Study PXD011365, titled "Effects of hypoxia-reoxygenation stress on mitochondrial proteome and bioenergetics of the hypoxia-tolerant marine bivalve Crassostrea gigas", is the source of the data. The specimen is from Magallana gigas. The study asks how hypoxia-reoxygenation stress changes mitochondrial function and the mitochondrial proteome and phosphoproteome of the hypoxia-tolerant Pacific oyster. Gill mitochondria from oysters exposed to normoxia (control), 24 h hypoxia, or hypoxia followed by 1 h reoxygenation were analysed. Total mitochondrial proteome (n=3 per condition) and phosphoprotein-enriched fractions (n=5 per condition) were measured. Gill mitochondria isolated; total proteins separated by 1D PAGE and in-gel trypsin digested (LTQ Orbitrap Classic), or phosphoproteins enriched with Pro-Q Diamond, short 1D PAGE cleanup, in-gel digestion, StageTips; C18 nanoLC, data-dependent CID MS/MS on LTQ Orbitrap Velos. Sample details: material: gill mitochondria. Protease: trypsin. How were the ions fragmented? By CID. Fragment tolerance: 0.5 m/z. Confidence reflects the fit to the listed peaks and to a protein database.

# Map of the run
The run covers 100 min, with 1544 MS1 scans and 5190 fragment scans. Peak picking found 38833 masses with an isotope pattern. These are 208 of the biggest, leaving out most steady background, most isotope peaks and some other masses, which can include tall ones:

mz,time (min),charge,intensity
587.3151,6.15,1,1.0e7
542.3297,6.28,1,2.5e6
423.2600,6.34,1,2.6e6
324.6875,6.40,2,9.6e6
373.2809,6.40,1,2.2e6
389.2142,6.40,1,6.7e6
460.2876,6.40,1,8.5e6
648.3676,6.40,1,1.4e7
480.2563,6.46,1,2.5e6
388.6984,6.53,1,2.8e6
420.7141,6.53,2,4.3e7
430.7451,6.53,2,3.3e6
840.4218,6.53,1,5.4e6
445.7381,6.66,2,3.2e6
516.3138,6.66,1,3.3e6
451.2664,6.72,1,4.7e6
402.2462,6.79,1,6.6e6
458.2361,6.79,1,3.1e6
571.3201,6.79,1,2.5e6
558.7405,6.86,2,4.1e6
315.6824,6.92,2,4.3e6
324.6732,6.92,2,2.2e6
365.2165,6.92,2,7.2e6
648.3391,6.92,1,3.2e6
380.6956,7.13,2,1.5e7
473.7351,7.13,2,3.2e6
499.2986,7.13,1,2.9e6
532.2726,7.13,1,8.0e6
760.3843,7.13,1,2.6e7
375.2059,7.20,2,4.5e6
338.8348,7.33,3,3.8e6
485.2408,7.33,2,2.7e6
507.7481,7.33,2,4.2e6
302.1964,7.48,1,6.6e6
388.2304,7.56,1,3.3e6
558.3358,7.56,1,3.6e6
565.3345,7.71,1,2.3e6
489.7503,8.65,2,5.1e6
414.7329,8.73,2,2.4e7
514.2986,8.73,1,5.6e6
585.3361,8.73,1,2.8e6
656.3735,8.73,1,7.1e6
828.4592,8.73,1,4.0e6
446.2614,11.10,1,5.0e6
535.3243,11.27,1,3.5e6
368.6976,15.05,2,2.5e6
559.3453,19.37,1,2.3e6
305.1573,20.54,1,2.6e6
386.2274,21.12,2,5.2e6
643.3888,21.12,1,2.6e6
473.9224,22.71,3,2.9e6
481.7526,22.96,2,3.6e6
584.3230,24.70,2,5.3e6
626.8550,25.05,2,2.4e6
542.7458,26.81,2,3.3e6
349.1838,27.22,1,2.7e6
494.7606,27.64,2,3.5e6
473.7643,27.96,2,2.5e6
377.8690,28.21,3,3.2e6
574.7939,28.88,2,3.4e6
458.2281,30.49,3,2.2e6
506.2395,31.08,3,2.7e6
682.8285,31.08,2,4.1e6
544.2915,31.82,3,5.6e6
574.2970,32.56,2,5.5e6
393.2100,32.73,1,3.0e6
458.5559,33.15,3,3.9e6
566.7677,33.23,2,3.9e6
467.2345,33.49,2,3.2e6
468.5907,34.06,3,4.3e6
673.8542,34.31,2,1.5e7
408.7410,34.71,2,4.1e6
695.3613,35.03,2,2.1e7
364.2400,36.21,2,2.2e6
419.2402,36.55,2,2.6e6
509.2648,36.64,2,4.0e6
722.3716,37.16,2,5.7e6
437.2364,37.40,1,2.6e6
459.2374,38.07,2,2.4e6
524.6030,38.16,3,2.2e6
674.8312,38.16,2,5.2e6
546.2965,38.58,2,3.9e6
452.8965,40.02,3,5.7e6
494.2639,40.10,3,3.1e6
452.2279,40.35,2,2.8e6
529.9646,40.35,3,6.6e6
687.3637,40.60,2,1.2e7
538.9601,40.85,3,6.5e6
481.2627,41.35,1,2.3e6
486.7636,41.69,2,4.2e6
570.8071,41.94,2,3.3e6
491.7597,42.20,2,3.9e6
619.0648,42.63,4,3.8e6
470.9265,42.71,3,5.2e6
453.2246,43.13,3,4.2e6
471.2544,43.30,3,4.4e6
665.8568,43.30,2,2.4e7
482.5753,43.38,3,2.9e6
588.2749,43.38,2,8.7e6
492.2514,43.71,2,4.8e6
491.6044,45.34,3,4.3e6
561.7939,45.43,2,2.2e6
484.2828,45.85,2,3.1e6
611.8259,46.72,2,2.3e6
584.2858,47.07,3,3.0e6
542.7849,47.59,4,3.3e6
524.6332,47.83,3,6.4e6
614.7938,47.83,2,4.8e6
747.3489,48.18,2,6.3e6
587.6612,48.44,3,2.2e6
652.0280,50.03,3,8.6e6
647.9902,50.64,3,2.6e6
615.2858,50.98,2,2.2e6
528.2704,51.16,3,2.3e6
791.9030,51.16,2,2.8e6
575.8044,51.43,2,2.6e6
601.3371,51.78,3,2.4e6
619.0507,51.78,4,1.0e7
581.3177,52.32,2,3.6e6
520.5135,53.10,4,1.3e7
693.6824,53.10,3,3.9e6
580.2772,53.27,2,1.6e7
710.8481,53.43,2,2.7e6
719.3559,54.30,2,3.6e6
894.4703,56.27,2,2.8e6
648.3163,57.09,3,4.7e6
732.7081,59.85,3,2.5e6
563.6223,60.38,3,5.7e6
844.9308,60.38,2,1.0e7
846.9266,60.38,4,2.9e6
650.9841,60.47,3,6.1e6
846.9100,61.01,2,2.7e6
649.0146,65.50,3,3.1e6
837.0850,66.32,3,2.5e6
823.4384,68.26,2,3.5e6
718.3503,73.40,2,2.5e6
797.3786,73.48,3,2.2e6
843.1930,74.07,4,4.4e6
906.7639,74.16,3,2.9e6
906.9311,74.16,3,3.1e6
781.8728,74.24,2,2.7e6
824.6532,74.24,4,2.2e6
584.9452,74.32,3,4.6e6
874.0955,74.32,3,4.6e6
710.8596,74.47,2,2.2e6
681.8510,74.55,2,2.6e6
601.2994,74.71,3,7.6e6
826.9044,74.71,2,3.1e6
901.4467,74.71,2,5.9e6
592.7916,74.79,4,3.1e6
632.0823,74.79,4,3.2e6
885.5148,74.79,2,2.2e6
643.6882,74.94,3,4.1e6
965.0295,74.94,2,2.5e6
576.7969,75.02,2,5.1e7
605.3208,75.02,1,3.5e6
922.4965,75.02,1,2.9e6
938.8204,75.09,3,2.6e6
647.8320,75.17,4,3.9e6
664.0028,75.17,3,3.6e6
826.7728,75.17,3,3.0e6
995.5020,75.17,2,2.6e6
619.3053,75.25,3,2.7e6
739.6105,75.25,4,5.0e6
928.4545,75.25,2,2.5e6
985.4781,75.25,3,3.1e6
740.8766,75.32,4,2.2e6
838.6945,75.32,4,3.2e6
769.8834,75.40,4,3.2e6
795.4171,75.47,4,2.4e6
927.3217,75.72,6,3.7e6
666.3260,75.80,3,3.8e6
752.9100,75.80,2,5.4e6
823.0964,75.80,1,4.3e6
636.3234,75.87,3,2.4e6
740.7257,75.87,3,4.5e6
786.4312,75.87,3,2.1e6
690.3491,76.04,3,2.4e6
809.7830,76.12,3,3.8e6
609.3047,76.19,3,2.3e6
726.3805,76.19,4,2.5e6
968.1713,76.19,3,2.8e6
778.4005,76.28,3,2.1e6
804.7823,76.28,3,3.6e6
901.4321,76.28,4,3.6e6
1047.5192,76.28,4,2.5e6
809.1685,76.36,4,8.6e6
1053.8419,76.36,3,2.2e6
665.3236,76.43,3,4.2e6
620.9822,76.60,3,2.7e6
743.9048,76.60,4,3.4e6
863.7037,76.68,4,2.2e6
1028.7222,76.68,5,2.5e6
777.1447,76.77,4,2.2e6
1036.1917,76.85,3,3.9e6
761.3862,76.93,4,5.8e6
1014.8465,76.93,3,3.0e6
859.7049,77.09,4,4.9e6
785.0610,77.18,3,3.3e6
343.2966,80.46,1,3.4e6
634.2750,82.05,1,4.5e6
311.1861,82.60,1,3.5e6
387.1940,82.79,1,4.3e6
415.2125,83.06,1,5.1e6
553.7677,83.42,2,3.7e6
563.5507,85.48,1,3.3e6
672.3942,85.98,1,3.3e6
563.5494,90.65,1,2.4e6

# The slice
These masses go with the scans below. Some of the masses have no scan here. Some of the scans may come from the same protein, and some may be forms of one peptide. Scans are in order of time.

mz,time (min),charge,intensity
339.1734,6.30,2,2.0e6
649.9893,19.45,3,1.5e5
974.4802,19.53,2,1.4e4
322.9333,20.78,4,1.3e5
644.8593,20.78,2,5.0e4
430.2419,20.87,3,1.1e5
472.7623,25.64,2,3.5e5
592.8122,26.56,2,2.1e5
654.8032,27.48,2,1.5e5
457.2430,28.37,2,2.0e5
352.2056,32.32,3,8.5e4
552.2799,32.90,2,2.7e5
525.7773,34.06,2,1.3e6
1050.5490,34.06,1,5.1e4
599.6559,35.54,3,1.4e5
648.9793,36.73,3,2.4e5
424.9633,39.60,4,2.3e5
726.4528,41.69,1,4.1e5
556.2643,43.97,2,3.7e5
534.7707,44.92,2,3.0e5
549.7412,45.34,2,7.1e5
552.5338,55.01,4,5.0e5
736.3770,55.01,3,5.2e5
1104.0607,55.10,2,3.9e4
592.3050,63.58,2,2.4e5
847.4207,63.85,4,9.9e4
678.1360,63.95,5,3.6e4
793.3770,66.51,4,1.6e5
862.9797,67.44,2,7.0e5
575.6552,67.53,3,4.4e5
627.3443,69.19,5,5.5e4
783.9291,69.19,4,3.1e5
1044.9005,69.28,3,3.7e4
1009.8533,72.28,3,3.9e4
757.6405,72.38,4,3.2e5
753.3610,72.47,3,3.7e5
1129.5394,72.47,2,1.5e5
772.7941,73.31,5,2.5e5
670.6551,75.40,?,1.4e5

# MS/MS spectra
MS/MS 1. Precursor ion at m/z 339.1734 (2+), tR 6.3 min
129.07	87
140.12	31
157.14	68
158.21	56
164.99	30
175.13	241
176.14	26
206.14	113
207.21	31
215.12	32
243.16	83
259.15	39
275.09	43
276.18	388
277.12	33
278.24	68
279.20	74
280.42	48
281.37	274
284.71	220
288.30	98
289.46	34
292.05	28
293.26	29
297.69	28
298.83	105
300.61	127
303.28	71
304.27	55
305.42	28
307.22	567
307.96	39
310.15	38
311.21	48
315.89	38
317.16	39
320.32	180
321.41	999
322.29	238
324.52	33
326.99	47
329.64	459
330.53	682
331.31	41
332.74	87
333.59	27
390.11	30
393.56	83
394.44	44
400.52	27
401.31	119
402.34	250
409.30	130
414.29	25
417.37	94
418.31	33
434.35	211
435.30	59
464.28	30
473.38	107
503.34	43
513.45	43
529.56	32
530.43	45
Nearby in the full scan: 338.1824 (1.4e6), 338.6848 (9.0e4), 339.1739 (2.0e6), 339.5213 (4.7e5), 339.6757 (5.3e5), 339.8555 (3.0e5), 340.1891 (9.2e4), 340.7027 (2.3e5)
Candidate sequences: no peptide assigned

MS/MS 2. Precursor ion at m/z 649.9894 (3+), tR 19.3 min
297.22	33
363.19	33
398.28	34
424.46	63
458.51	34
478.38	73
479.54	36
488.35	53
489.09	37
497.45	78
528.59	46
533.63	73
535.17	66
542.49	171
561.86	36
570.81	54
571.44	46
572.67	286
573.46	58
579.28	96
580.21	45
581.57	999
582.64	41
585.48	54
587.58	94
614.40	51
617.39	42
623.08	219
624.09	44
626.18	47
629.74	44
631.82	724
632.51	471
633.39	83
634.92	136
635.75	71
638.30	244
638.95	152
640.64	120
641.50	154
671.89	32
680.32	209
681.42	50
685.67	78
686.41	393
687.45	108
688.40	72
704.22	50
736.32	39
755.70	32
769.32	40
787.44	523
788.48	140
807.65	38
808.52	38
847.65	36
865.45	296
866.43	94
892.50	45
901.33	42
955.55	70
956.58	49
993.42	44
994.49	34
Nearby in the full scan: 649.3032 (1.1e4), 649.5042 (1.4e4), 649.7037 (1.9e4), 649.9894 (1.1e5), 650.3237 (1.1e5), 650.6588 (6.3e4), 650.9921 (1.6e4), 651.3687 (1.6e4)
Candidate sequences:
  VKDTEITPAQGQTTDSEK | 0.99
Protein: Vacuolar protein sorting-associated protein 13A (A0A8W8NVU0, Magallana gigas)
Assignments:
y3: 363.19
y5: 579.28
y6: 680.32
y8: 865.45
y9: 993.42
y9++: 497.45
y11++: 581.57
y12++: 631.82
b6: 686.41
b7: 787.44
b9: 955.55
b10++: 542.49
b11++: 570.81
b12++: 634.92
y5 isotope: 580.21
y6 isotope: 681.42
b6 isotope: 687.45
b7 isotope: 788.48
y8 isotope: 866.43
b9 isotope: 956.58
y9 isotope: 994.49

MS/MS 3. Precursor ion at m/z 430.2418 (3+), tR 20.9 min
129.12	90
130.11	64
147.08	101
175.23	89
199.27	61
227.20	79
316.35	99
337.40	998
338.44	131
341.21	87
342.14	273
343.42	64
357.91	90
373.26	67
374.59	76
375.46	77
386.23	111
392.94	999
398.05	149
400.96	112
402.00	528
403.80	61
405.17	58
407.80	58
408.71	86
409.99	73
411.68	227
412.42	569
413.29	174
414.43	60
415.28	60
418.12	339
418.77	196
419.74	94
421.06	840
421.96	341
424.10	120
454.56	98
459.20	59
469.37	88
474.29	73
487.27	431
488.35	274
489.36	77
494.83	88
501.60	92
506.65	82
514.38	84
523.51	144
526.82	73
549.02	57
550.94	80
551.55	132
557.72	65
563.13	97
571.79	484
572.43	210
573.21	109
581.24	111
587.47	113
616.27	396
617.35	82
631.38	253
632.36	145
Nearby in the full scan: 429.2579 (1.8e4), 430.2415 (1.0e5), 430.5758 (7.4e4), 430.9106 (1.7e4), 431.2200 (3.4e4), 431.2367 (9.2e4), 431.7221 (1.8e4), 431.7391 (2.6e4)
Candidate sequences:
  SGVKDEGKILDK | 0.99
Protein: Fibrillin-2 (A0A8W8N519, Magallana gigas)
Assignments:
y1: 147.08
y7++: 402.00
y9++: 523.51
b5: 487.27
b11++: 571.79
y1-H2O: 129.12
y6++ or b7++: 337.40
b10++ or y9-H2O++: 514.38
y5 or b6: 616.27

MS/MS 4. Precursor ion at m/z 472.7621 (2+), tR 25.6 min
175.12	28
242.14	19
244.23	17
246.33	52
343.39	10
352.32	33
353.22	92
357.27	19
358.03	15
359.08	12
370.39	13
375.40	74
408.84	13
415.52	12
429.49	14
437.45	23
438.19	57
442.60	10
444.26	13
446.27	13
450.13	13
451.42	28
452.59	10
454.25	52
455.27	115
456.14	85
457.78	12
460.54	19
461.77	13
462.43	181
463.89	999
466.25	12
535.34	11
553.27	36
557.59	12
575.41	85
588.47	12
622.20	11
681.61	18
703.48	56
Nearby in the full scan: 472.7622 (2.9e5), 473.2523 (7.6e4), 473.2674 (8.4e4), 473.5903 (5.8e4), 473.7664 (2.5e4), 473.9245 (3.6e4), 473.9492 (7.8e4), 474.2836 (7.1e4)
Candidate sequences:
  QLQLSEAR | 0.99
Protein: Rootletin-like coiled-coil domain-containing protein (A0A8W8K042, Magallana gigas)
Assignments:
y1: 175.12
y2: 246.33
y3: 375.40
y4: 462.43
y5: 575.41
y6: 703.48
b3-NH3: 353.22
b5-NH3: 553.27
a4: 455.27
p-H2O++: 463.89

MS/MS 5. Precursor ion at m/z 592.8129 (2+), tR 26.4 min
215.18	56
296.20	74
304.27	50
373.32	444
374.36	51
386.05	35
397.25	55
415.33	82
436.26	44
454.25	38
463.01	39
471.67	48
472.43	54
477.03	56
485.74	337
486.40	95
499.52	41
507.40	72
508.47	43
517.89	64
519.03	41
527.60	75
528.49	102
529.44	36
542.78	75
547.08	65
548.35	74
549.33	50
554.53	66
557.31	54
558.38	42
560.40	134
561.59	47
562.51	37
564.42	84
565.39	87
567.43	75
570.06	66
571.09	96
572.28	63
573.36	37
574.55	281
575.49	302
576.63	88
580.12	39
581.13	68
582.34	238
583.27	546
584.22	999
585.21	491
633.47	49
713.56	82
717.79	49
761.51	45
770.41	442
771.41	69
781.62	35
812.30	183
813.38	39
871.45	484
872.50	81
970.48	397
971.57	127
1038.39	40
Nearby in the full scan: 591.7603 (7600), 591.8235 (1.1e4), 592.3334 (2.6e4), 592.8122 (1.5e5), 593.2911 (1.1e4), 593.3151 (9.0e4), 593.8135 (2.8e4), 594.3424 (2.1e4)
Candidate sequences:
  LTVTGQPDPEK | 0.99
Protein: Fibrillin-2 (A0A8W8N519, Magallana gigas)
Assignments:
y3: 373.32
y6: 713.56
y7: 770.41
y8: 871.45
y8++: 436.26
y9: 970.48
y9++: 485.74
b2: 215.18
b4: 415.33
b5: 472.43
b8: 812.30
y5-H2O: 567.43
b3-H2O: 296.20
b4-H2O: 397.25
b5-H2O: 454.25
b6-H2O: 582.34
p-H2O++: 584.22
y3 isotope: 374.36
y7 isotope: 771.41
b8 isotope: 813.38
y8 isotope: 872.50
y9 isotope: 971.57

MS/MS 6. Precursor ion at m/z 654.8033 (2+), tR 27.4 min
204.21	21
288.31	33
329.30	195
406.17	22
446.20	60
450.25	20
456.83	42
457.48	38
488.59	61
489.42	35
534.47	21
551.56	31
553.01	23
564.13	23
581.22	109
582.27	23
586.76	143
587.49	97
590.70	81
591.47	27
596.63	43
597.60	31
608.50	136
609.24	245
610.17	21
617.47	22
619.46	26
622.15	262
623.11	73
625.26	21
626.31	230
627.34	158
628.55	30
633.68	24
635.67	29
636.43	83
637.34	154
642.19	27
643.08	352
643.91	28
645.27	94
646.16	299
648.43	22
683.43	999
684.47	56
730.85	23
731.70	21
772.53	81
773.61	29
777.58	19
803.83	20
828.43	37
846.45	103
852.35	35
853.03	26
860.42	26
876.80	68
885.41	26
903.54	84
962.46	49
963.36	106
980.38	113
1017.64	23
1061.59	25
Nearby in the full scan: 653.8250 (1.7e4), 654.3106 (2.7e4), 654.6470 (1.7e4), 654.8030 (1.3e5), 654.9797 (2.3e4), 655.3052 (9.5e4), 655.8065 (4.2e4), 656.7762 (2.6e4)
Candidate sequences:
  AGYNGYPEQPGR | 0.99
Protein: Fibrillin-2 (A0A8W8N519, Magallana gigas)
Assignments:
y3: 329.30
y6: 683.43
y7: 846.45
y8: 903.54
y9: 1017.64
y10++: 590.70
y11++: 619.46
b4: 406.17
b6: 626.31
b8: 852.35
b9: 980.38
y7-H2O: 828.43
y8-H2O: 885.41
b5-NH3: 446.20
b6-NH3: 609.24
b9-H2O: 962.46
b9-NH3: 963.36
p-H2O++: 646.16
b6-NH3 isotope: 610.17
y6 isotope: 684.47

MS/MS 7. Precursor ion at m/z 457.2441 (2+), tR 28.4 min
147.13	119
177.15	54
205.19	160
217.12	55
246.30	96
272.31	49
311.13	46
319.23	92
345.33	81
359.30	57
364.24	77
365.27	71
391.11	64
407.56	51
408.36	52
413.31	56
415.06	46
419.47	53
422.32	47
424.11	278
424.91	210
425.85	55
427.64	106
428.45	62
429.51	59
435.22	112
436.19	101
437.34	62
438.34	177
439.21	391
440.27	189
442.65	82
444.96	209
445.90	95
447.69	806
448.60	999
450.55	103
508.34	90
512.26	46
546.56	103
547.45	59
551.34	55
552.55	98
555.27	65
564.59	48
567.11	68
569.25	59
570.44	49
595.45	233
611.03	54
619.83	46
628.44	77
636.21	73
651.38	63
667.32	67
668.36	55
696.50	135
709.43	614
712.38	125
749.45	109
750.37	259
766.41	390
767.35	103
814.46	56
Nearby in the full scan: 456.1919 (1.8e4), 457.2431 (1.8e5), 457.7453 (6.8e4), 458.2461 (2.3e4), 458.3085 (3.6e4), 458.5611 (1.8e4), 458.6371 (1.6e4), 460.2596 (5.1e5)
Candidate sequences:
  FGNSYVVK | 0.99
Protein: Fibrillin-2 (A0A8W8N519, Magallana gigas)
Assignments:
y1: 147.13
y2: 246.30
y3: 345.33
y4: 508.34
y5: 595.45
y6: 709.43
y7: 766.41
b2: 205.19
b3: 319.23
b5: 569.25
b5-H2O: 551.34
b6-NH3: 651.38
b7-NH3: 750.37
a2: 177.15
b7-H2O or y7-NH3: 749.45
p-H2O++: 448.60

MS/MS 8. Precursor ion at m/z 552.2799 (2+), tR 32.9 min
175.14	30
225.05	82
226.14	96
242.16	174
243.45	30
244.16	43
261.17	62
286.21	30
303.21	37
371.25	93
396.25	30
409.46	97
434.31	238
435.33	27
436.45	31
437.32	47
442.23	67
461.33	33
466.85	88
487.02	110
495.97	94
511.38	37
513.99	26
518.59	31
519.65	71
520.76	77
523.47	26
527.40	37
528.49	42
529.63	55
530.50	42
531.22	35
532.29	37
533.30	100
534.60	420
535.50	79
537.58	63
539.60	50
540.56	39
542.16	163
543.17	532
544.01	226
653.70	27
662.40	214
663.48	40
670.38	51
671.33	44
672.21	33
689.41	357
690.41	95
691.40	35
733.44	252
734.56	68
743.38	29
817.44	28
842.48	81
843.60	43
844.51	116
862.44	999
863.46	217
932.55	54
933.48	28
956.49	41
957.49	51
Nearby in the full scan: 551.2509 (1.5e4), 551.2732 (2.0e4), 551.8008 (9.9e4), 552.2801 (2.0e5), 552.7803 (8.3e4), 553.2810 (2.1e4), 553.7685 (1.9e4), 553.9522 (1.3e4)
Candidate sequences:
  IQEALDMQR | 0.99
Protein: MICOS complex subunit MIC60 (A0A8W8IMY3, Magallana gigas)
Assignments:
y1: 175.14
y2: 303.21
y3: 434.31
y5: 662.40
y6: 733.44
y7: 862.44
y8++: 495.97
b2: 242.16
b3: 371.25
b4: 442.23
b6: 670.38
y2-NH3: 286.21
y4-H2O: 531.22
y4-NH3: 532.29
y7-H2O: 844.51
y8-H2O++: 487.02
b2-NH3: 225.05
a5: 527.40
p-H2O++: 543.17
y3 isotope: 435.33
y5 isotope: 663.48
y6 isotope: 734.56
y7 isotope: 863.46

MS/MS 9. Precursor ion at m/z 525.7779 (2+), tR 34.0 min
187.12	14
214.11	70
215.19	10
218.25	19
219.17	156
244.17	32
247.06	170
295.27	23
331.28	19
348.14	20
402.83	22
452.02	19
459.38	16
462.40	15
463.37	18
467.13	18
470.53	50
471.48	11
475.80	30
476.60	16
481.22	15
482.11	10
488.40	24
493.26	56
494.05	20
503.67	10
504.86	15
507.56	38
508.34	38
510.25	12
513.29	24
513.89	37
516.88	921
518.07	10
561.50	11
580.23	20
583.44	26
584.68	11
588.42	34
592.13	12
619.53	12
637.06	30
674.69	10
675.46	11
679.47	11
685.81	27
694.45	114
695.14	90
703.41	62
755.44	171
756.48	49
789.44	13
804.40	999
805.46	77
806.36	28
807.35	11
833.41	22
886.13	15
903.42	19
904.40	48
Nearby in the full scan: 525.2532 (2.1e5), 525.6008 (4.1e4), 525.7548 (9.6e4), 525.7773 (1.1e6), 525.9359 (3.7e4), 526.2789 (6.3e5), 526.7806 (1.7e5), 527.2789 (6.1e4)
Candidate sequences:
  FVTDEQLAK | 0.99
Protein: Fibrillin-2 (A0A8W8N519, Magallana gigas)
Assignments:
y5: 588.42
y7: 804.40
y7++: 402.83
b2: 247.06
b3: 348.14
b7: 833.41
b8: 904.40
a2: 219.17
p-H2O++: 516.88

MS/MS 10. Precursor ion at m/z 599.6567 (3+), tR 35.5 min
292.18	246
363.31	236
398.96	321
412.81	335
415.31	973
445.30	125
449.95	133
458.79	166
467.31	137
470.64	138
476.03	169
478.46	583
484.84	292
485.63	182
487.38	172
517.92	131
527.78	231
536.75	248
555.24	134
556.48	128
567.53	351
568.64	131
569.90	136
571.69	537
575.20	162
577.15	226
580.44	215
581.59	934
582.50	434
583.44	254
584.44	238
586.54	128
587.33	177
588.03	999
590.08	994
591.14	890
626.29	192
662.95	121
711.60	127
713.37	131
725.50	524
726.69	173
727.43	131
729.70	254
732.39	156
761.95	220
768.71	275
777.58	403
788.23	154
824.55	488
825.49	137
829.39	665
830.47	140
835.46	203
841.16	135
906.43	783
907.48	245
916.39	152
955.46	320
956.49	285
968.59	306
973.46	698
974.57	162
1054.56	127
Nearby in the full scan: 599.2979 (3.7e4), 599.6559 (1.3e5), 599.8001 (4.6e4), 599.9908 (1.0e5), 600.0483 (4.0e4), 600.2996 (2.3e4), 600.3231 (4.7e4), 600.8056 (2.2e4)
Candidate sequences:
  IDRLQVVGSPQDGSTPK | 0.99
Protein: Vacuolar protein sorting-associated protein 13A (A0A8W8NVU0, Magallana gigas)
Assignments:
y7: 732.39
y8: 829.39
y8++: 415.31
y9: 916.39
y9++: 458.79
y10: 973.46
y10++: 487.38
y11++: 536.75
y12++: 586.54
b6: 725.50
b6++: 363.31
b7: 824.55
b7++: 412.81
b9: 968.59
b9++: 484.84
b15++: 777.58
y6-NH3: 587.33
b6 isotope: 726.69
b7 isotope: 825.49
y8 isotope: 830.47
y10 isotope: 974.57

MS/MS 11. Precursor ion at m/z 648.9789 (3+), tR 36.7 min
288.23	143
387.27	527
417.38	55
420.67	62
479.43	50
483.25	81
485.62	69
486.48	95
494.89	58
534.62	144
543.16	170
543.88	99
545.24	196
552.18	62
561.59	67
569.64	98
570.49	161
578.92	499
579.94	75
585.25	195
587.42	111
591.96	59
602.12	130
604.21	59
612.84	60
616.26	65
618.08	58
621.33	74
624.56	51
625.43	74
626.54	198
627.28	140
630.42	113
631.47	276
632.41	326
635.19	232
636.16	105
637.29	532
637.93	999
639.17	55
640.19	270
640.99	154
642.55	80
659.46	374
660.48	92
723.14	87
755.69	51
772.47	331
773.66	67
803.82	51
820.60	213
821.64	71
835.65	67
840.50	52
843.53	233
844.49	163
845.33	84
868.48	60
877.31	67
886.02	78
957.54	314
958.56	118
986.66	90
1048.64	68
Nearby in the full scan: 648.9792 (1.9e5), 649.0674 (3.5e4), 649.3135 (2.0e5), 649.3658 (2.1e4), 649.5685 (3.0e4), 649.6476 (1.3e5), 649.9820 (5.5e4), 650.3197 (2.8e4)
Candidate sequences:
  QEQDKNNMNALNQELR | 0.99
Protein: Rootletin-like coiled-coil domain-containing protein (A0A8W8K042, Magallana gigas)
Assignments:
y2: 288.23
y3: 417.38
y4: 545.24
y5: 659.46
y6: 772.47
y7: 843.53
y8: 957.54
y8++: 479.43
y10++: 602.12
y12++: 723.14
b8++: 494.89
b10++: 587.42
b15++: 886.02
b4-H2O: 483.25
b14-H2O++: 820.60
y5 isotope: 660.48
y6 isotope: 773.66
y8 isotope: 958.56

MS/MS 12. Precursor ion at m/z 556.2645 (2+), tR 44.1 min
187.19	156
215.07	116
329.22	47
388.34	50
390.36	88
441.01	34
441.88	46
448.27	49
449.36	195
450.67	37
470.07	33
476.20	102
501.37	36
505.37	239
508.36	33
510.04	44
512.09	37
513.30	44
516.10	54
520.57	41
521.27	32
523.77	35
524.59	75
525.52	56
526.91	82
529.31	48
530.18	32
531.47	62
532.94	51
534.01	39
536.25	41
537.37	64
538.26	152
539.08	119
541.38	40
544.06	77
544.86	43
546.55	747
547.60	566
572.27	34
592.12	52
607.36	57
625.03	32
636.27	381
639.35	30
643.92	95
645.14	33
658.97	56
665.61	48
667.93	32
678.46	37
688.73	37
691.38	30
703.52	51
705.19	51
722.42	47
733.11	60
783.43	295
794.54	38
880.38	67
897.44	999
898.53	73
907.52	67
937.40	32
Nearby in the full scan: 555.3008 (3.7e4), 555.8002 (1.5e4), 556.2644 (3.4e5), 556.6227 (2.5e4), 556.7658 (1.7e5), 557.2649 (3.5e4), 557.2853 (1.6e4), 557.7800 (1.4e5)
Candidate sequences:
  TLNFMDSQR | 0.99
Protein: Fibrillin-2 (A0A8W8N519, Magallana gigas)
Assignments:
y3: 390.36
y4: 505.37
y5: 636.27
y6: 783.43
y7: 897.44
y7++: 449.36
b2: 215.07
b3: 329.22
b4: 476.20
b5: 607.36
b6: 722.42
b8: 937.40
y7-NH3: 880.38
a2: 187.19
y7 isotope: 898.53

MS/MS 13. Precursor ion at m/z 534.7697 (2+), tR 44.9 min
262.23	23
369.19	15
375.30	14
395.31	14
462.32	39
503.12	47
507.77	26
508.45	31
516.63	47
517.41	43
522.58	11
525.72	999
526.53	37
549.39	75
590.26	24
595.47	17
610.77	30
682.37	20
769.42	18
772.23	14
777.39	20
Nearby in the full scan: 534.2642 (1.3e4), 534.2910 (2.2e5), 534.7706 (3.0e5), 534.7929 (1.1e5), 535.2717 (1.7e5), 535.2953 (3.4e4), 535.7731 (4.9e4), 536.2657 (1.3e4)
Candidate sequences:
  QYDLSSLSR | 0.99
Protein: MRH domain-containing protein (A0A8W8JJV0, Magallana gigas)
Assignments:
y2: 262.23
y3: 375.30
y4: 462.32
y5: 549.39
b4-NH3: 503.12
b5-NH3: 590.26
p-H2O++: 525.72

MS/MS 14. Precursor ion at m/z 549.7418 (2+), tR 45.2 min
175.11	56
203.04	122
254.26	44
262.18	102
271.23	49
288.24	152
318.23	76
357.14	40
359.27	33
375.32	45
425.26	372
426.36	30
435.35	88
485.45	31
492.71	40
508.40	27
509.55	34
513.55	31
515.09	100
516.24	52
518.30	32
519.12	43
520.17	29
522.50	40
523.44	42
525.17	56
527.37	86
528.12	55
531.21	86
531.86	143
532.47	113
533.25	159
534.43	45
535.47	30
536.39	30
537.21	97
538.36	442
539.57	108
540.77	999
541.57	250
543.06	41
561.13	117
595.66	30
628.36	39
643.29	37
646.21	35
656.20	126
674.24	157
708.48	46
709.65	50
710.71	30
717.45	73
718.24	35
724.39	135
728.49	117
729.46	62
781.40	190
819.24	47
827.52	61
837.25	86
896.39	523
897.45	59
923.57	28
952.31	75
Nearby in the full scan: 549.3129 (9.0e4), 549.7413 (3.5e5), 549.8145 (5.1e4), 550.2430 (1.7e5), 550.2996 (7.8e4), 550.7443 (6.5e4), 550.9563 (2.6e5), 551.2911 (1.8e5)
Candidate sequences:
  SDDGWIYDK | 0.99
Protein: Fibrillin-2 (A0A8W8N519, Magallana gigas)
Assignments:
y2: 262.18
y3: 425.26
y4: 538.36
y5: 724.39
y6: 781.40
y7: 896.39
b2: 203.04
b3: 318.23
b5: 561.13
b6: 674.24
b7: 837.25
b8: 952.31
b4-H2O: 357.14
b6-H2O: 656.20
a2: 175.11
a5: 533.25
p-H2O++: 540.77
y3 isotope: 426.36
y7 isotope: 897.45

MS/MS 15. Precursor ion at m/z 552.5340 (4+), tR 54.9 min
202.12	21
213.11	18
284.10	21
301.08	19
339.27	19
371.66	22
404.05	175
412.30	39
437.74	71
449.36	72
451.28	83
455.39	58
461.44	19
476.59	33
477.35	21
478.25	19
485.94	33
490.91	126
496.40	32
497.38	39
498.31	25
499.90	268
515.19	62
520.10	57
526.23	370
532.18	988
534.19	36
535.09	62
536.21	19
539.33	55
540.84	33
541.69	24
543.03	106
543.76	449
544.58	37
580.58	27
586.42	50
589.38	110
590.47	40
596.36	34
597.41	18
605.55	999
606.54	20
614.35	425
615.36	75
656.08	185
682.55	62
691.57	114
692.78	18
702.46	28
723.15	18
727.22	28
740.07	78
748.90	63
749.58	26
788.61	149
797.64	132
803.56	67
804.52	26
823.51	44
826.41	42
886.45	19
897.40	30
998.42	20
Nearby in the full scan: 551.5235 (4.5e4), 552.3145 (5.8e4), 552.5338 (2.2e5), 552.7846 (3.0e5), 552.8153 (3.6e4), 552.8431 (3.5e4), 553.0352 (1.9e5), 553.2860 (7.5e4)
Candidate sequences:
  HSILYPDATPEQIHELTSR | 0.99
Protein: Fibrillin-2 (A0A8W8N519, Magallana gigas)
Assignments:
y10+++: 404.05
y11++: 656.08
y12++: 691.57
y13++: 748.90
y14++: 797.64
y14+++: 532.18
b4: 451.28
b5: 614.35
b7: 826.41
b8: 897.40
b9: 998.42
y14-H2O++: 788.61
b9-H2O++: 490.91
b9++ or y13+++: 499.90
y10++ or y5: 605.55
b5 isotope: 615.36

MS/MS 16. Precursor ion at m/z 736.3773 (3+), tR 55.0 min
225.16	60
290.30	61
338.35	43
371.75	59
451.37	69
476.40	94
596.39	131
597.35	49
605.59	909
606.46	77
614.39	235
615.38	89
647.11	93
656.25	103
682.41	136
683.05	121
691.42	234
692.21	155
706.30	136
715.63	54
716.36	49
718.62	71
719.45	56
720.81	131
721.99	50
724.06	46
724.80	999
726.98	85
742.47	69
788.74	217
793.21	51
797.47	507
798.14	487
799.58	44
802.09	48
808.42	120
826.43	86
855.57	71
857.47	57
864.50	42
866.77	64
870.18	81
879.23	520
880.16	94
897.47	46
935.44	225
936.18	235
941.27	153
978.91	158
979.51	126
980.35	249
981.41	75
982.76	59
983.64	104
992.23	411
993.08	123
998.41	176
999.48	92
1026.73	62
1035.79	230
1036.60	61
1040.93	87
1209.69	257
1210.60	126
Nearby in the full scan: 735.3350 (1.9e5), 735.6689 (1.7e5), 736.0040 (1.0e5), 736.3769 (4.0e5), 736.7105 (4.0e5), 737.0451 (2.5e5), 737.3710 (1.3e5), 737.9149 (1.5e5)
The same neutral mass as scan 15, in a different charge state and at about the same time. Recurring here: scan 15's b4, b5, b7, b8, b9, y12++ and y14++.
Candidate sequences:
  HSILYPDATPEQIHELTSR | 0.99
Protein: Fibrillin-2 (A0A8W8N519, Magallana gigas)
Assignments:
y4: 476.40
y6: 742.47
y7: 855.57
y8: 983.64
y10: 1209.69
y12++: 691.42
y14++: 797.47
y15++: 879.23
y16++: 935.44
y17++: 992.23
y18++: 1035.79
b2: 225.16
b3: 338.35
b4: 451.37
b5: 614.39
b7: 826.43
b8: 897.47
b9: 998.41
b14++: 802.09
b15++: 866.77
y11-H2O++: 647.11
y12-H2O++: 682.41
y15-H2O++: 870.18
y18-H2O++: 1026.73
b7-H2O: 808.42
b15-H2O++: 857.47
b5-H2O or y10-H2O++: 596.39
y10++ or y5: 605.59
b13-H2O++ or b13-NH3++: 724.80
b5 isotope: 615.38
b9 isotope: 999.48
y10 isotope: 1210.60

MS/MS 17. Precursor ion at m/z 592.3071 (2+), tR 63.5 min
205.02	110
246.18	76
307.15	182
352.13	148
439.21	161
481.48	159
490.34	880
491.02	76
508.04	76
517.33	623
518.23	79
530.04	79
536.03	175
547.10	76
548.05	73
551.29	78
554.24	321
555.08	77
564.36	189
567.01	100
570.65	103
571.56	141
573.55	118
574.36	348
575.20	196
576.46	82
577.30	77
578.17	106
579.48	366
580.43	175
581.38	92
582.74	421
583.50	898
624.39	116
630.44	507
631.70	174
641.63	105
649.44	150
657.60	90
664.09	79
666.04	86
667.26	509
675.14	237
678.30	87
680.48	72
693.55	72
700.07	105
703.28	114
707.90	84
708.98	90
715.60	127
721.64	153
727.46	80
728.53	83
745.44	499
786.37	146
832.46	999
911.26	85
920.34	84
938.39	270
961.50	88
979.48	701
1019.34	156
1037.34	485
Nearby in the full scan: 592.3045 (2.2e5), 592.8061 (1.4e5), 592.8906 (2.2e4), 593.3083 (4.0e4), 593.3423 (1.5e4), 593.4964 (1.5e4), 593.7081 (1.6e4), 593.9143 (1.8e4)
Candidate sequences:
  GFFSDLN(+0.98)GVVK | 0.95
Protein: Fibrillin-2 (A0A8W8N519, Magallana gigas)
Assignments:
y2: 246.18
y5: 517.33
y6: 630.44
y7: 745.44
y8: 832.46
y9: 979.48
y9++: 490.34
b2: 205.02
b3: 352.13
b4: 439.21
b5: 554.24
b6: 667.26
b9: 938.39
y9-H2O: 961.50
b9-H2O: 920.34
p-H2O++: 583.50
y5 isotope: 518.23
b5 isotope: 555.08

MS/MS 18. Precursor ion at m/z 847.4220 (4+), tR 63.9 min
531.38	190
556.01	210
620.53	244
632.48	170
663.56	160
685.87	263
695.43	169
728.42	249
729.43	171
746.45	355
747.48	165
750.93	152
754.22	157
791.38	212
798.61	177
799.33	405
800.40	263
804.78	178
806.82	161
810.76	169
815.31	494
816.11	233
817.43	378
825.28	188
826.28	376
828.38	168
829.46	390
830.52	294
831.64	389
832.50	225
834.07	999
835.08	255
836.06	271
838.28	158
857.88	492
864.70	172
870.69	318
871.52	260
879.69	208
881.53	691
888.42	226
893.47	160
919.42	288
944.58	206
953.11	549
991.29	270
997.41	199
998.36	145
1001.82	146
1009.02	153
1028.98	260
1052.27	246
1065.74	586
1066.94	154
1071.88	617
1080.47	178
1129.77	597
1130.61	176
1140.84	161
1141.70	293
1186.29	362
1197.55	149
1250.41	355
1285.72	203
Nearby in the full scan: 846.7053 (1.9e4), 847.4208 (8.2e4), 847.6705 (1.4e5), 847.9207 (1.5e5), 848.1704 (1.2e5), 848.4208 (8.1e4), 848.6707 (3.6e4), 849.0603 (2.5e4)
Candidate sequences:
  IRNELNEQIEMMQQENEKLQAANTDLQR | 0.99
Protein: Rootletin-like coiled-coil domain-containing protein (A0A8W8K042, Magallana gigas)
Assignments:
y4: 531.38
y5: 632.48
y6: 746.45
y7: 817.43
y8: 888.42
y17++: 1009.02
b8: 997.41
b9++: 556.01
b10++: 620.53
b11++: 685.87
b17++: 1065.74
b19++: 1186.29
b20++: 1250.41
b20+++: 834.07
b21++: 1285.72
b22+++: 881.53
b27+++: 1071.88
y6-H2O: 728.42
y14++ or b13++: 815.31
y15++ or b14++: 879.69
y10 or b18++: 1129.77
y6 isotope: 747.48
b8 isotope: 998.36

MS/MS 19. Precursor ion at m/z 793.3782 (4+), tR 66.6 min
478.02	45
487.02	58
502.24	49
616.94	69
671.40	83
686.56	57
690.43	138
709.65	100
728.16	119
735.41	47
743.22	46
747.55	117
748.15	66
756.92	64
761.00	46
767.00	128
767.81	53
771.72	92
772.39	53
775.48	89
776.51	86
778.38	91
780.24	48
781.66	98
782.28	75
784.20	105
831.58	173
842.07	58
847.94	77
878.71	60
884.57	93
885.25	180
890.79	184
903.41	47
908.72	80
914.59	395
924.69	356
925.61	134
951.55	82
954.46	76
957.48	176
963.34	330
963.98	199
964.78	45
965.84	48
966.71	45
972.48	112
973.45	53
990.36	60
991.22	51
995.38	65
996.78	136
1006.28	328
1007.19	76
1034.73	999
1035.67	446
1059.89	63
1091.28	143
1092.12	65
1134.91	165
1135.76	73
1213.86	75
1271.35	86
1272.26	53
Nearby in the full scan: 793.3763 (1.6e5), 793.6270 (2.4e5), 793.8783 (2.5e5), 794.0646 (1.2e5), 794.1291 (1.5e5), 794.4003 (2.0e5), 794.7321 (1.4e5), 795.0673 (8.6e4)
Candidate sequences:
  SPVFAQDGTSIGYWEDLSGTKHYYYTGK | 0.99
Protein: Fibrillin-2 (A0A8W8N519, Magallana gigas)
Assignments:
y12++: 709.65
y13++: 767.00
y14++: 831.58
y15++: 924.69
y17++: 1034.73
y18++: 1091.28
y19++: 1134.91
y21++: 1213.86
y22++: 1271.35
y23+++: 890.79
y25+++: 963.34
b5: 502.24
b9: 903.41
b10: 990.36
b10-H2O: 972.48
y16++ or b19++: 1006.28

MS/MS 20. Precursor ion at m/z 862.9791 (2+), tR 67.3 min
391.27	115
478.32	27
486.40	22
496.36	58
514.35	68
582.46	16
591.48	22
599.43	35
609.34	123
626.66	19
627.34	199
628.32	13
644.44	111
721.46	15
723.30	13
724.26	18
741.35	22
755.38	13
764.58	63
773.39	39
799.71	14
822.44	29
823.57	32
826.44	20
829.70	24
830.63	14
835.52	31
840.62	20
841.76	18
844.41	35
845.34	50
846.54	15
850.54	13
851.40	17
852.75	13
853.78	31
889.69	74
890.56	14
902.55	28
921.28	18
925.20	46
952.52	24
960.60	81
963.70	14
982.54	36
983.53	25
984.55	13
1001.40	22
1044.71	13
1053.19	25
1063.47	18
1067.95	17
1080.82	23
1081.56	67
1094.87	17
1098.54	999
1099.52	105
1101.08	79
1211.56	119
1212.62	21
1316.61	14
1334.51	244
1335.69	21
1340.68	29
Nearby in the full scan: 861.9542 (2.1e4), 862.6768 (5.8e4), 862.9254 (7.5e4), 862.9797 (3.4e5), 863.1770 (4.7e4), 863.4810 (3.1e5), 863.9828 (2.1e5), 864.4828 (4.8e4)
Candidate sequences:
  IGITEIPVEEPGVPFK | 0.99
Protein: Fibrillin-2 (A0A8W8N519, Magallana gigas)
Assignments:
y3: 391.27
y6: 644.44
y7: 773.39
y8: 902.55
y9: 1001.40
y10: 1098.54
y11: 1211.56
y12: 1340.68
b5: 514.35
b6: 627.34
b8: 823.57
b9: 952.52
b13: 1334.51
b5-H2O: 496.36
b6-H2O: 609.34
a5: 486.40
a6: 599.43
b6 isotope: 628.32
y10 isotope: 1099.52
y11 isotope: 1212.62
b13 isotope: 1335.69

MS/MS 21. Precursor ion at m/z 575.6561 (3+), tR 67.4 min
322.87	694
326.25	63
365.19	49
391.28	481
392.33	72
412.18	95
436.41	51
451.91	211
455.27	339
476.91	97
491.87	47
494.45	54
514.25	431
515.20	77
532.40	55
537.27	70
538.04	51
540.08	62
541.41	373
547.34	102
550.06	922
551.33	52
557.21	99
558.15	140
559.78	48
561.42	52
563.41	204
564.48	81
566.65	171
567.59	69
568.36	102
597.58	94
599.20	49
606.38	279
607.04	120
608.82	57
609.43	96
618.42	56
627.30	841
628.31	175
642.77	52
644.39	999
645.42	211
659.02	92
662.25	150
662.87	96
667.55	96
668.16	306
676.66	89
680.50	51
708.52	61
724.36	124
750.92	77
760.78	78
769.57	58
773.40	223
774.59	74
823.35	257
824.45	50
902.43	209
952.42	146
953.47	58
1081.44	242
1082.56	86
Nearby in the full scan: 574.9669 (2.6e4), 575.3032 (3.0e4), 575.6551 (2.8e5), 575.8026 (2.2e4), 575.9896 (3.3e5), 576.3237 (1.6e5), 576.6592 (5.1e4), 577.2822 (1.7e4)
Same neutral mass as scan 20, at another charge and at about the same time. Recurring here: that scan's b5, b6, b8, b9, y3, y6, y7 and y8.
Candidate sequences:
  IGITEIPVEEPGVPFK | 0.99
Protein: Fibrillin-2 (A0A8W8N519, Magallana gigas)
Assignments:
y3: 391.28
y5: 547.34
y6: 644.39
y6++: 322.87
y7: 773.40
y8: 902.43
y8++: 451.91
y10++: 550.06
y11++: 606.38
b5: 514.25
b6: 627.30
b7: 724.36
b8: 823.35
b8++: 412.18
b9: 952.42
b9++: 476.91
b10: 1081.44
b10++: 541.41
b12++: 618.42
b13++: 668.16
b10-H2O++: 532.40
b13-H2O++: 659.02
b12-H2O++ or b6-H2O: 609.43
y3 isotope: 392.33
b5 isotope: 515.20
b6 isotope: 628.31
y6 isotope: 645.42
y7 isotope: 774.59
b8 isotope: 824.45
b9 isotope: 953.47
b10 isotope: 1082.56

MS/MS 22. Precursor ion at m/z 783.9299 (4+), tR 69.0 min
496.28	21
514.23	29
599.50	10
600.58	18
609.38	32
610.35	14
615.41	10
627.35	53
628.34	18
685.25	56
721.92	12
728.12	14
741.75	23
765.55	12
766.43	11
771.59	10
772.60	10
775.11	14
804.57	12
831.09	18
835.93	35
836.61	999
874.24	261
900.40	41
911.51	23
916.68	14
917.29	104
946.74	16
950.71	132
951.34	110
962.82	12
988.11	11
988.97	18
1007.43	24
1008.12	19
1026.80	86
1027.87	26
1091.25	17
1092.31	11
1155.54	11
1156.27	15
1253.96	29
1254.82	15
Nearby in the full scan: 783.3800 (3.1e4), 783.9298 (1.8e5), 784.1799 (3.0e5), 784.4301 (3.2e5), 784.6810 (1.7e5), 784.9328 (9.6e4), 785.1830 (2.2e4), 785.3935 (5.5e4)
Against scan 21, the neutral mass is about 1407.74 Da heavier. The peaks in common include scan 21's b5 and b6. Shifted by that mass, divided by the ion's charge: that scan's y6++ to 1026.80 (y19++ here), y10++ to 1253.96 (y23++ here).
Candidate sequences:
  IGITEIPVEEPGVPFKLTVTGQPDPEKNK | 0.90
Protein: Fibrillin-2 (A0A8W8N519, Magallana gigas)
Assignments:
y16++: 900.40
y19++: 1026.80
y23++: 1253.96
y23+++: 836.61
y24+++: 874.24
y25+++: 917.29
y26+++: 950.71
y28+++: 1007.43
b5: 514.23
b6: 627.35
b5-H2O: 496.28
b6-H2O: 609.38
b6-H2O isotope: 610.35
b6 isotope: 628.34

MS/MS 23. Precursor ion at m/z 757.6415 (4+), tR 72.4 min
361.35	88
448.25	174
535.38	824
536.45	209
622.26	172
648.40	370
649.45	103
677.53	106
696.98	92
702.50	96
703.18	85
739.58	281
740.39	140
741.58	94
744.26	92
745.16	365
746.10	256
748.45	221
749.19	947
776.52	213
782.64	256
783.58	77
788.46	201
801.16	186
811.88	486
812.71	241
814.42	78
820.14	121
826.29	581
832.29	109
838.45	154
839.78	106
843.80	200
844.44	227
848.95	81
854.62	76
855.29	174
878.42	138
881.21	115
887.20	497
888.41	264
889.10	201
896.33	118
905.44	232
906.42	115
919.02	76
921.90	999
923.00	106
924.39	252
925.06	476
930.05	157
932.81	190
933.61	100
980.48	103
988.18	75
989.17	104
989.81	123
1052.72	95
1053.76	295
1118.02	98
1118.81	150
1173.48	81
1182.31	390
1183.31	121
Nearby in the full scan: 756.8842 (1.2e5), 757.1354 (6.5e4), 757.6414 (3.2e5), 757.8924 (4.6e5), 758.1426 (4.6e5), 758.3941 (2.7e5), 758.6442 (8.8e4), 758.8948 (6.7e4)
Candidate sequences:
  QQLEEEIQALNREKGDIQEQLSSVSR | 0.99
Protein: Rootletin-like coiled-coil domain-containing protein (A0A8W8K042, Magallana gigas)
Assignments:
y3: 361.35
y4: 448.25
y5: 535.38
y6: 648.40
y7: 776.52
y8: 905.44
y14++: 788.46
y23+++: 887.20
b17-H2O++: 989.17
b8-H2O or y17++: 980.48
y5 isotope: 536.45
y6 isotope: 649.45
y8 isotope: 906.42

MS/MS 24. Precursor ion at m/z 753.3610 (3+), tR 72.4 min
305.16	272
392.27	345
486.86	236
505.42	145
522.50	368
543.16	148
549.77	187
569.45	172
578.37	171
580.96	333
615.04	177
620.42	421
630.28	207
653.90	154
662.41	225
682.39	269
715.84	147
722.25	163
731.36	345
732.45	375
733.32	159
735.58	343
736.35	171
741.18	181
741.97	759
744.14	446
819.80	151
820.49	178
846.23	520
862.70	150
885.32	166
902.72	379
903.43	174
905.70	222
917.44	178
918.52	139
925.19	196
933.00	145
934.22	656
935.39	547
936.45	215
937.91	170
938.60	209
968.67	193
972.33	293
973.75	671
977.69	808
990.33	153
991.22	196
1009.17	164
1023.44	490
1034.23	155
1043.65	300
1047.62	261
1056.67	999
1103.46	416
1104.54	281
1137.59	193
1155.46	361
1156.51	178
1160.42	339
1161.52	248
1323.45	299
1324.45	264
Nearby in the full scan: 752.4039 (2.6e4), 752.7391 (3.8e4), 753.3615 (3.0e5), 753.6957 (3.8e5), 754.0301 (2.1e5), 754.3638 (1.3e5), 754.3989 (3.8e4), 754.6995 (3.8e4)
Relative to scan 19, this peptide measures about 912.42 Da lighter. Shared peaks include that scan's b9 and b10. Shifted by that mass, divided by the ion's charge: scan 19's y17++ to 578.37 (y10++ here).
Candidate sequences:
  SPVFAQDGTSIGYWEDLSGTK | 0.99
Protein: Fibrillin-2 (A0A8W8N519, Magallana gigas)
Assignments:
y3: 305.16
y4: 392.27
y5: 505.42
y6: 620.42
y9++: 549.77
y10: 1155.46
y10++: 578.37
b6: 630.28
b9: 903.43
b10: 990.33
b11: 1103.46
b12: 1160.42
b12++: 580.96
b13: 1323.45
b13++: 662.41
b15++: 819.80
b17++: 934.22
b18++: 977.69
b20++: 1056.67
y8-H2O: 917.44
b9-H2O: 885.32
b10-H2O++: 486.86
b18-H2O++: 968.67
b20-H2O++: 1047.62
b11 isotope: 1104.54
y10 isotope: 1156.51
b12 isotope: 1161.52
b13 isotope: 1324.45

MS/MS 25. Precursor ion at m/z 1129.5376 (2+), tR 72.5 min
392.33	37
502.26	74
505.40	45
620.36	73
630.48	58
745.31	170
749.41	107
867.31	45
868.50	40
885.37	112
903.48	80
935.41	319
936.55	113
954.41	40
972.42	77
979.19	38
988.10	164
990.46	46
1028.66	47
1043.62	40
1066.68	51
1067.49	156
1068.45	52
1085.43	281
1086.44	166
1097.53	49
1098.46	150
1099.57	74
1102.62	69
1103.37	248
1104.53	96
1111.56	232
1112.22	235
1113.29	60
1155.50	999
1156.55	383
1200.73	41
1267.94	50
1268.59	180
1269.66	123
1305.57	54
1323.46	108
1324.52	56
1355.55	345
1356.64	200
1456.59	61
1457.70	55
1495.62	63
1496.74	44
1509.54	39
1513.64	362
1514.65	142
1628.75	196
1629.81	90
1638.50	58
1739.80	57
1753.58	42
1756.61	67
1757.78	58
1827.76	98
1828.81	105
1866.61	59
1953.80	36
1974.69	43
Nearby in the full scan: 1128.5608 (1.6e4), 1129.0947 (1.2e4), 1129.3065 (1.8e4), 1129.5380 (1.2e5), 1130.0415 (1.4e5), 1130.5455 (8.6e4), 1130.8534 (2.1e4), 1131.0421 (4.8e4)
The same neutral mass as scan 24, in a different charge state and at about the same time. Recurring here: scan 24's b9, b10, b11, b13, y4, y5, y6 and y10.
Candidate sequences:
  SPVFAQDGTSIGYWEDLSGTK | 0.99
Protein: Fibrillin-2 (A0A8W8N519, Magallana gigas)
Assignments:
y4: 392.33
y5: 505.40
y6: 620.36
y7: 749.41
y8: 935.41
y9: 1098.46
y10: 1155.50
y11: 1268.59
y12: 1355.55
y13: 1456.59
y14: 1513.64
y15: 1628.75
y17: 1827.76
y18++: 988.10
b5: 502.26
b6: 630.48
b7: 745.31
b9: 903.48
b10: 990.46
b11: 1103.37
b13: 1323.46
b14: 1509.54
b16: 1753.58
b18: 1953.80
y14-H2O: 1495.62
y16-NH3: 1739.80
b9-H2O: 885.37
b10-H2O: 972.42
b11-H2O: 1085.43
b13-H2O: 1305.57
y8 isotope: 936.55
y9 isotope: 1099.57
b11 isotope: 1104.53
y10 isotope: 1156.55
y11 isotope: 1269.66
b13 isotope: 1324.52
y12 isotope: 1356.64
y13 isotope: 1457.70
y14 isotope: 1514.65
y15 isotope: 1629.81
y17 isotope: 1828.81

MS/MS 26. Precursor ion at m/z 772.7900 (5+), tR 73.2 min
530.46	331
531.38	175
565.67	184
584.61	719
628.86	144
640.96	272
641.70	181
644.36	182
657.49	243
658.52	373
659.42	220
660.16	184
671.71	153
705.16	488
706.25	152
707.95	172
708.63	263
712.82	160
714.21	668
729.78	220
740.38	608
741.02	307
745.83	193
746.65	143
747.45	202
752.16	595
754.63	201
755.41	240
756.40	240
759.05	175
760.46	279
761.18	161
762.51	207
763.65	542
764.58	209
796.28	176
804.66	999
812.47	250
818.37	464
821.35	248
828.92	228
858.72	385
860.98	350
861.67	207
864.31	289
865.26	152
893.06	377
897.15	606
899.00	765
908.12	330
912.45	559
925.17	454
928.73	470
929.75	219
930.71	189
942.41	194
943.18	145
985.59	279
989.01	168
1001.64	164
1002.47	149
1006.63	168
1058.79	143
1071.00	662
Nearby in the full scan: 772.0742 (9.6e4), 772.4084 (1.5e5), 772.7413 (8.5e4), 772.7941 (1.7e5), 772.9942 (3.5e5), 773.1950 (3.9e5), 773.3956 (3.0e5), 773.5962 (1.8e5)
Candidate sequences:
  TLNRLEDDNTDLQKQVQQLQAQLAEAEQQHAQR | 0.90
Protein: Rootletin-like coiled-coil domain-containing protein (A0A8W8K042, Magallana gigas)
Assignments:
y16++: 925.17
y22+++: 858.72
y23+++: 897.15
b11++: 644.36
b14++: 828.92
b15++: 893.06
b16++: 942.41
b17++: 1006.63
b18++: 1071.00
b18+++: 714.21
b21+++: 818.37
b22+++ or y15++: 860.98
y17++ or b26+++: 989.01

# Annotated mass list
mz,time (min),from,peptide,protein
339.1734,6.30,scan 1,unassigned,-
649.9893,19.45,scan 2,VKDTEITPAQGQTTDSEK,Vacuolar protein sorting-associated protein 13A (A0A8W8NVU0)
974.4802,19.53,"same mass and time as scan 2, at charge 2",VKDTEITPAQGQTTDSEK,Vacuolar protein sorting-associated protein 13A (A0A8W8NVU0)
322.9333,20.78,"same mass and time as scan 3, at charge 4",SGVKDEGKILDK,Fibrillin-2 (A0A8W8N519)
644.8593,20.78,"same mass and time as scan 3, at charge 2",SGVKDEGKILDK,Fibrillin-2 (A0A8W8N519)
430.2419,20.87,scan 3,SGVKDEGKILDK,Fibrillin-2 (A0A8W8N519)
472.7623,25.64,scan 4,QLQLSEAR,Rootletin-like coiled-coil domain-containing protein (A0A8W8K042)
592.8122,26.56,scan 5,LTVTGQPDPEK,Fibrillin-2 (A0A8W8N519)
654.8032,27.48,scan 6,AGYNGYPEQPGR,Fibrillin-2 (A0A8W8N519)
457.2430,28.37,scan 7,FGNSYVVK,Fibrillin-2 (A0A8W8N519)
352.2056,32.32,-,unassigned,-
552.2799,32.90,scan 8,IQEALDMQR,MICOS complex subunit MIC60 (A0A8W8IMY3)
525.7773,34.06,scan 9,FVTDEQLAK,Fibrillin-2 (A0A8W8N519)
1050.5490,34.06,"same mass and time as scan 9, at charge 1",FVTDEQLAK,Fibrillin-2 (A0A8W8N519)
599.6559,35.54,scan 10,IDRLQVVGSPQDGSTPK,Vacuolar protein sorting-associated protein 13A (A0A8W8NVU0)
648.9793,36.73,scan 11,QEQDKNNMNALNQELR,Rootletin-like coiled-coil domain-containing protein (A0A8W8K042)
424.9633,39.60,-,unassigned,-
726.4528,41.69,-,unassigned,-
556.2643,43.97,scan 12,TLNFMDSQR,Fibrillin-2 (A0A8W8N519)
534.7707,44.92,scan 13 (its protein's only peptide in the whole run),QYDLSSLSR,MRH domain-containing protein (A0A8W8JJV0) (rests on one peptide)
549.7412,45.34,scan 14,SDDGWIYDK,Fibrillin-2 (A0A8W8N519)
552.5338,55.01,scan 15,HSILYPDATPEQIHELTSR,Fibrillin-2 (A0A8W8N519)
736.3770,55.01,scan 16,HSILYPDATPEQIHELTSR,Fibrillin-2 (A0A8W8N519)
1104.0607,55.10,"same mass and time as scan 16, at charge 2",HSILYPDATPEQIHELTSR,Fibrillin-2 (A0A8W8N519)
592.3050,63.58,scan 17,GFFSDLN(+0.98)GVVK,Fibrillin-2 (A0A8W8N519)
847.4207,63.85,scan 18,IRNELNEQIEMMQQENEKLQAANTDLQR,Rootletin-like coiled-coil domain-containing protein (A0A8W8K042)
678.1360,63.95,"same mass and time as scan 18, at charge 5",IRNELNEQIEMMQQENEKLQAANTDLQR,Rootletin-like coiled-coil domain-containing protein (A0A8W8K042)
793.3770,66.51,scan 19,SPVFAQDGTSIGYWEDLSGTKHYYYTGK,Fibrillin-2 (A0A8W8N519)
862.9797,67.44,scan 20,IGITEIPVEEPGVPFK,Fibrillin-2 (A0A8W8N519)
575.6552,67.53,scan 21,IGITEIPVEEPGVPFK,Fibrillin-2 (A0A8W8N519)
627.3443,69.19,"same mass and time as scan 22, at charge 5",IGITEIPVEEPGVPFKLTVTGQPDPEKNK,Fibrillin-2 (A0A8W8N519)
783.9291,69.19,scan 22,IGITEIPVEEPGVPFKLTVTGQPDPEKNK,Fibrillin-2 (A0A8W8N519)
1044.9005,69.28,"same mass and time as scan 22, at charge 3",IGITEIPVEEPGVPFKLTVTGQPDPEKNK,Fibrillin-2 (A0A8W8N519)
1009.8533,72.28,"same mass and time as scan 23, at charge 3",QQLEEEIQALNREKGDIQEQLSSVSR,Rootletin-like coiled-coil domain-containing protein (A0A8W8K042)
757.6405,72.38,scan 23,QQLEEEIQALNREKGDIQEQLSSVSR,Rootletin-like coiled-coil domain-containing protein (A0A8W8K042)
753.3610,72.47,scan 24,SPVFAQDGTSIGYWEDLSGTK,Fibrillin-2 (A0A8W8N519)
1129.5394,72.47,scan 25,SPVFAQDGTSIGYWEDLSGTK,Fibrillin-2 (A0A8W8N519)
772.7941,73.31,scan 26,TLNRLEDDNTDLQKQVQQLQAQLAEAEQQHAQR,Rootletin-like coiled-coil domain-containing protein (A0A8W8K042)
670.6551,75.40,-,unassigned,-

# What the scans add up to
- Scans 2 and 10: 2 peptides of Vacuolar protein sorting-associated protein 13A (A0A8W8NVU0, Magallana gigas). These scans cover residues 519-535 and 1356-1373 of its 3240 residues.
- Scans 3, 5, 6, 7, 9, 12, 14, 15, 16, 17, 19, 20, 21, 22, 24 and 25: 13 peptides of Fibrillin-2 (A0A8W8N519, Magallana gigas). These scans cover residues 379-390, 535-545, 704-712, 731-758, 990-998, 1259-1306, 1593-1601, 1651-1662 and 1925-1932 of its 2717 residues.
- Scans 4, 11, 18, 23 and 26: 5 peptides of Rootletin-like coiled-coil domain-containing protein (A0A8W8K042, Magallana gigas). These scans cover residues 579-586, 658-685, 863-888, 1150-1165 and 1980-2012 of its 2173 residues.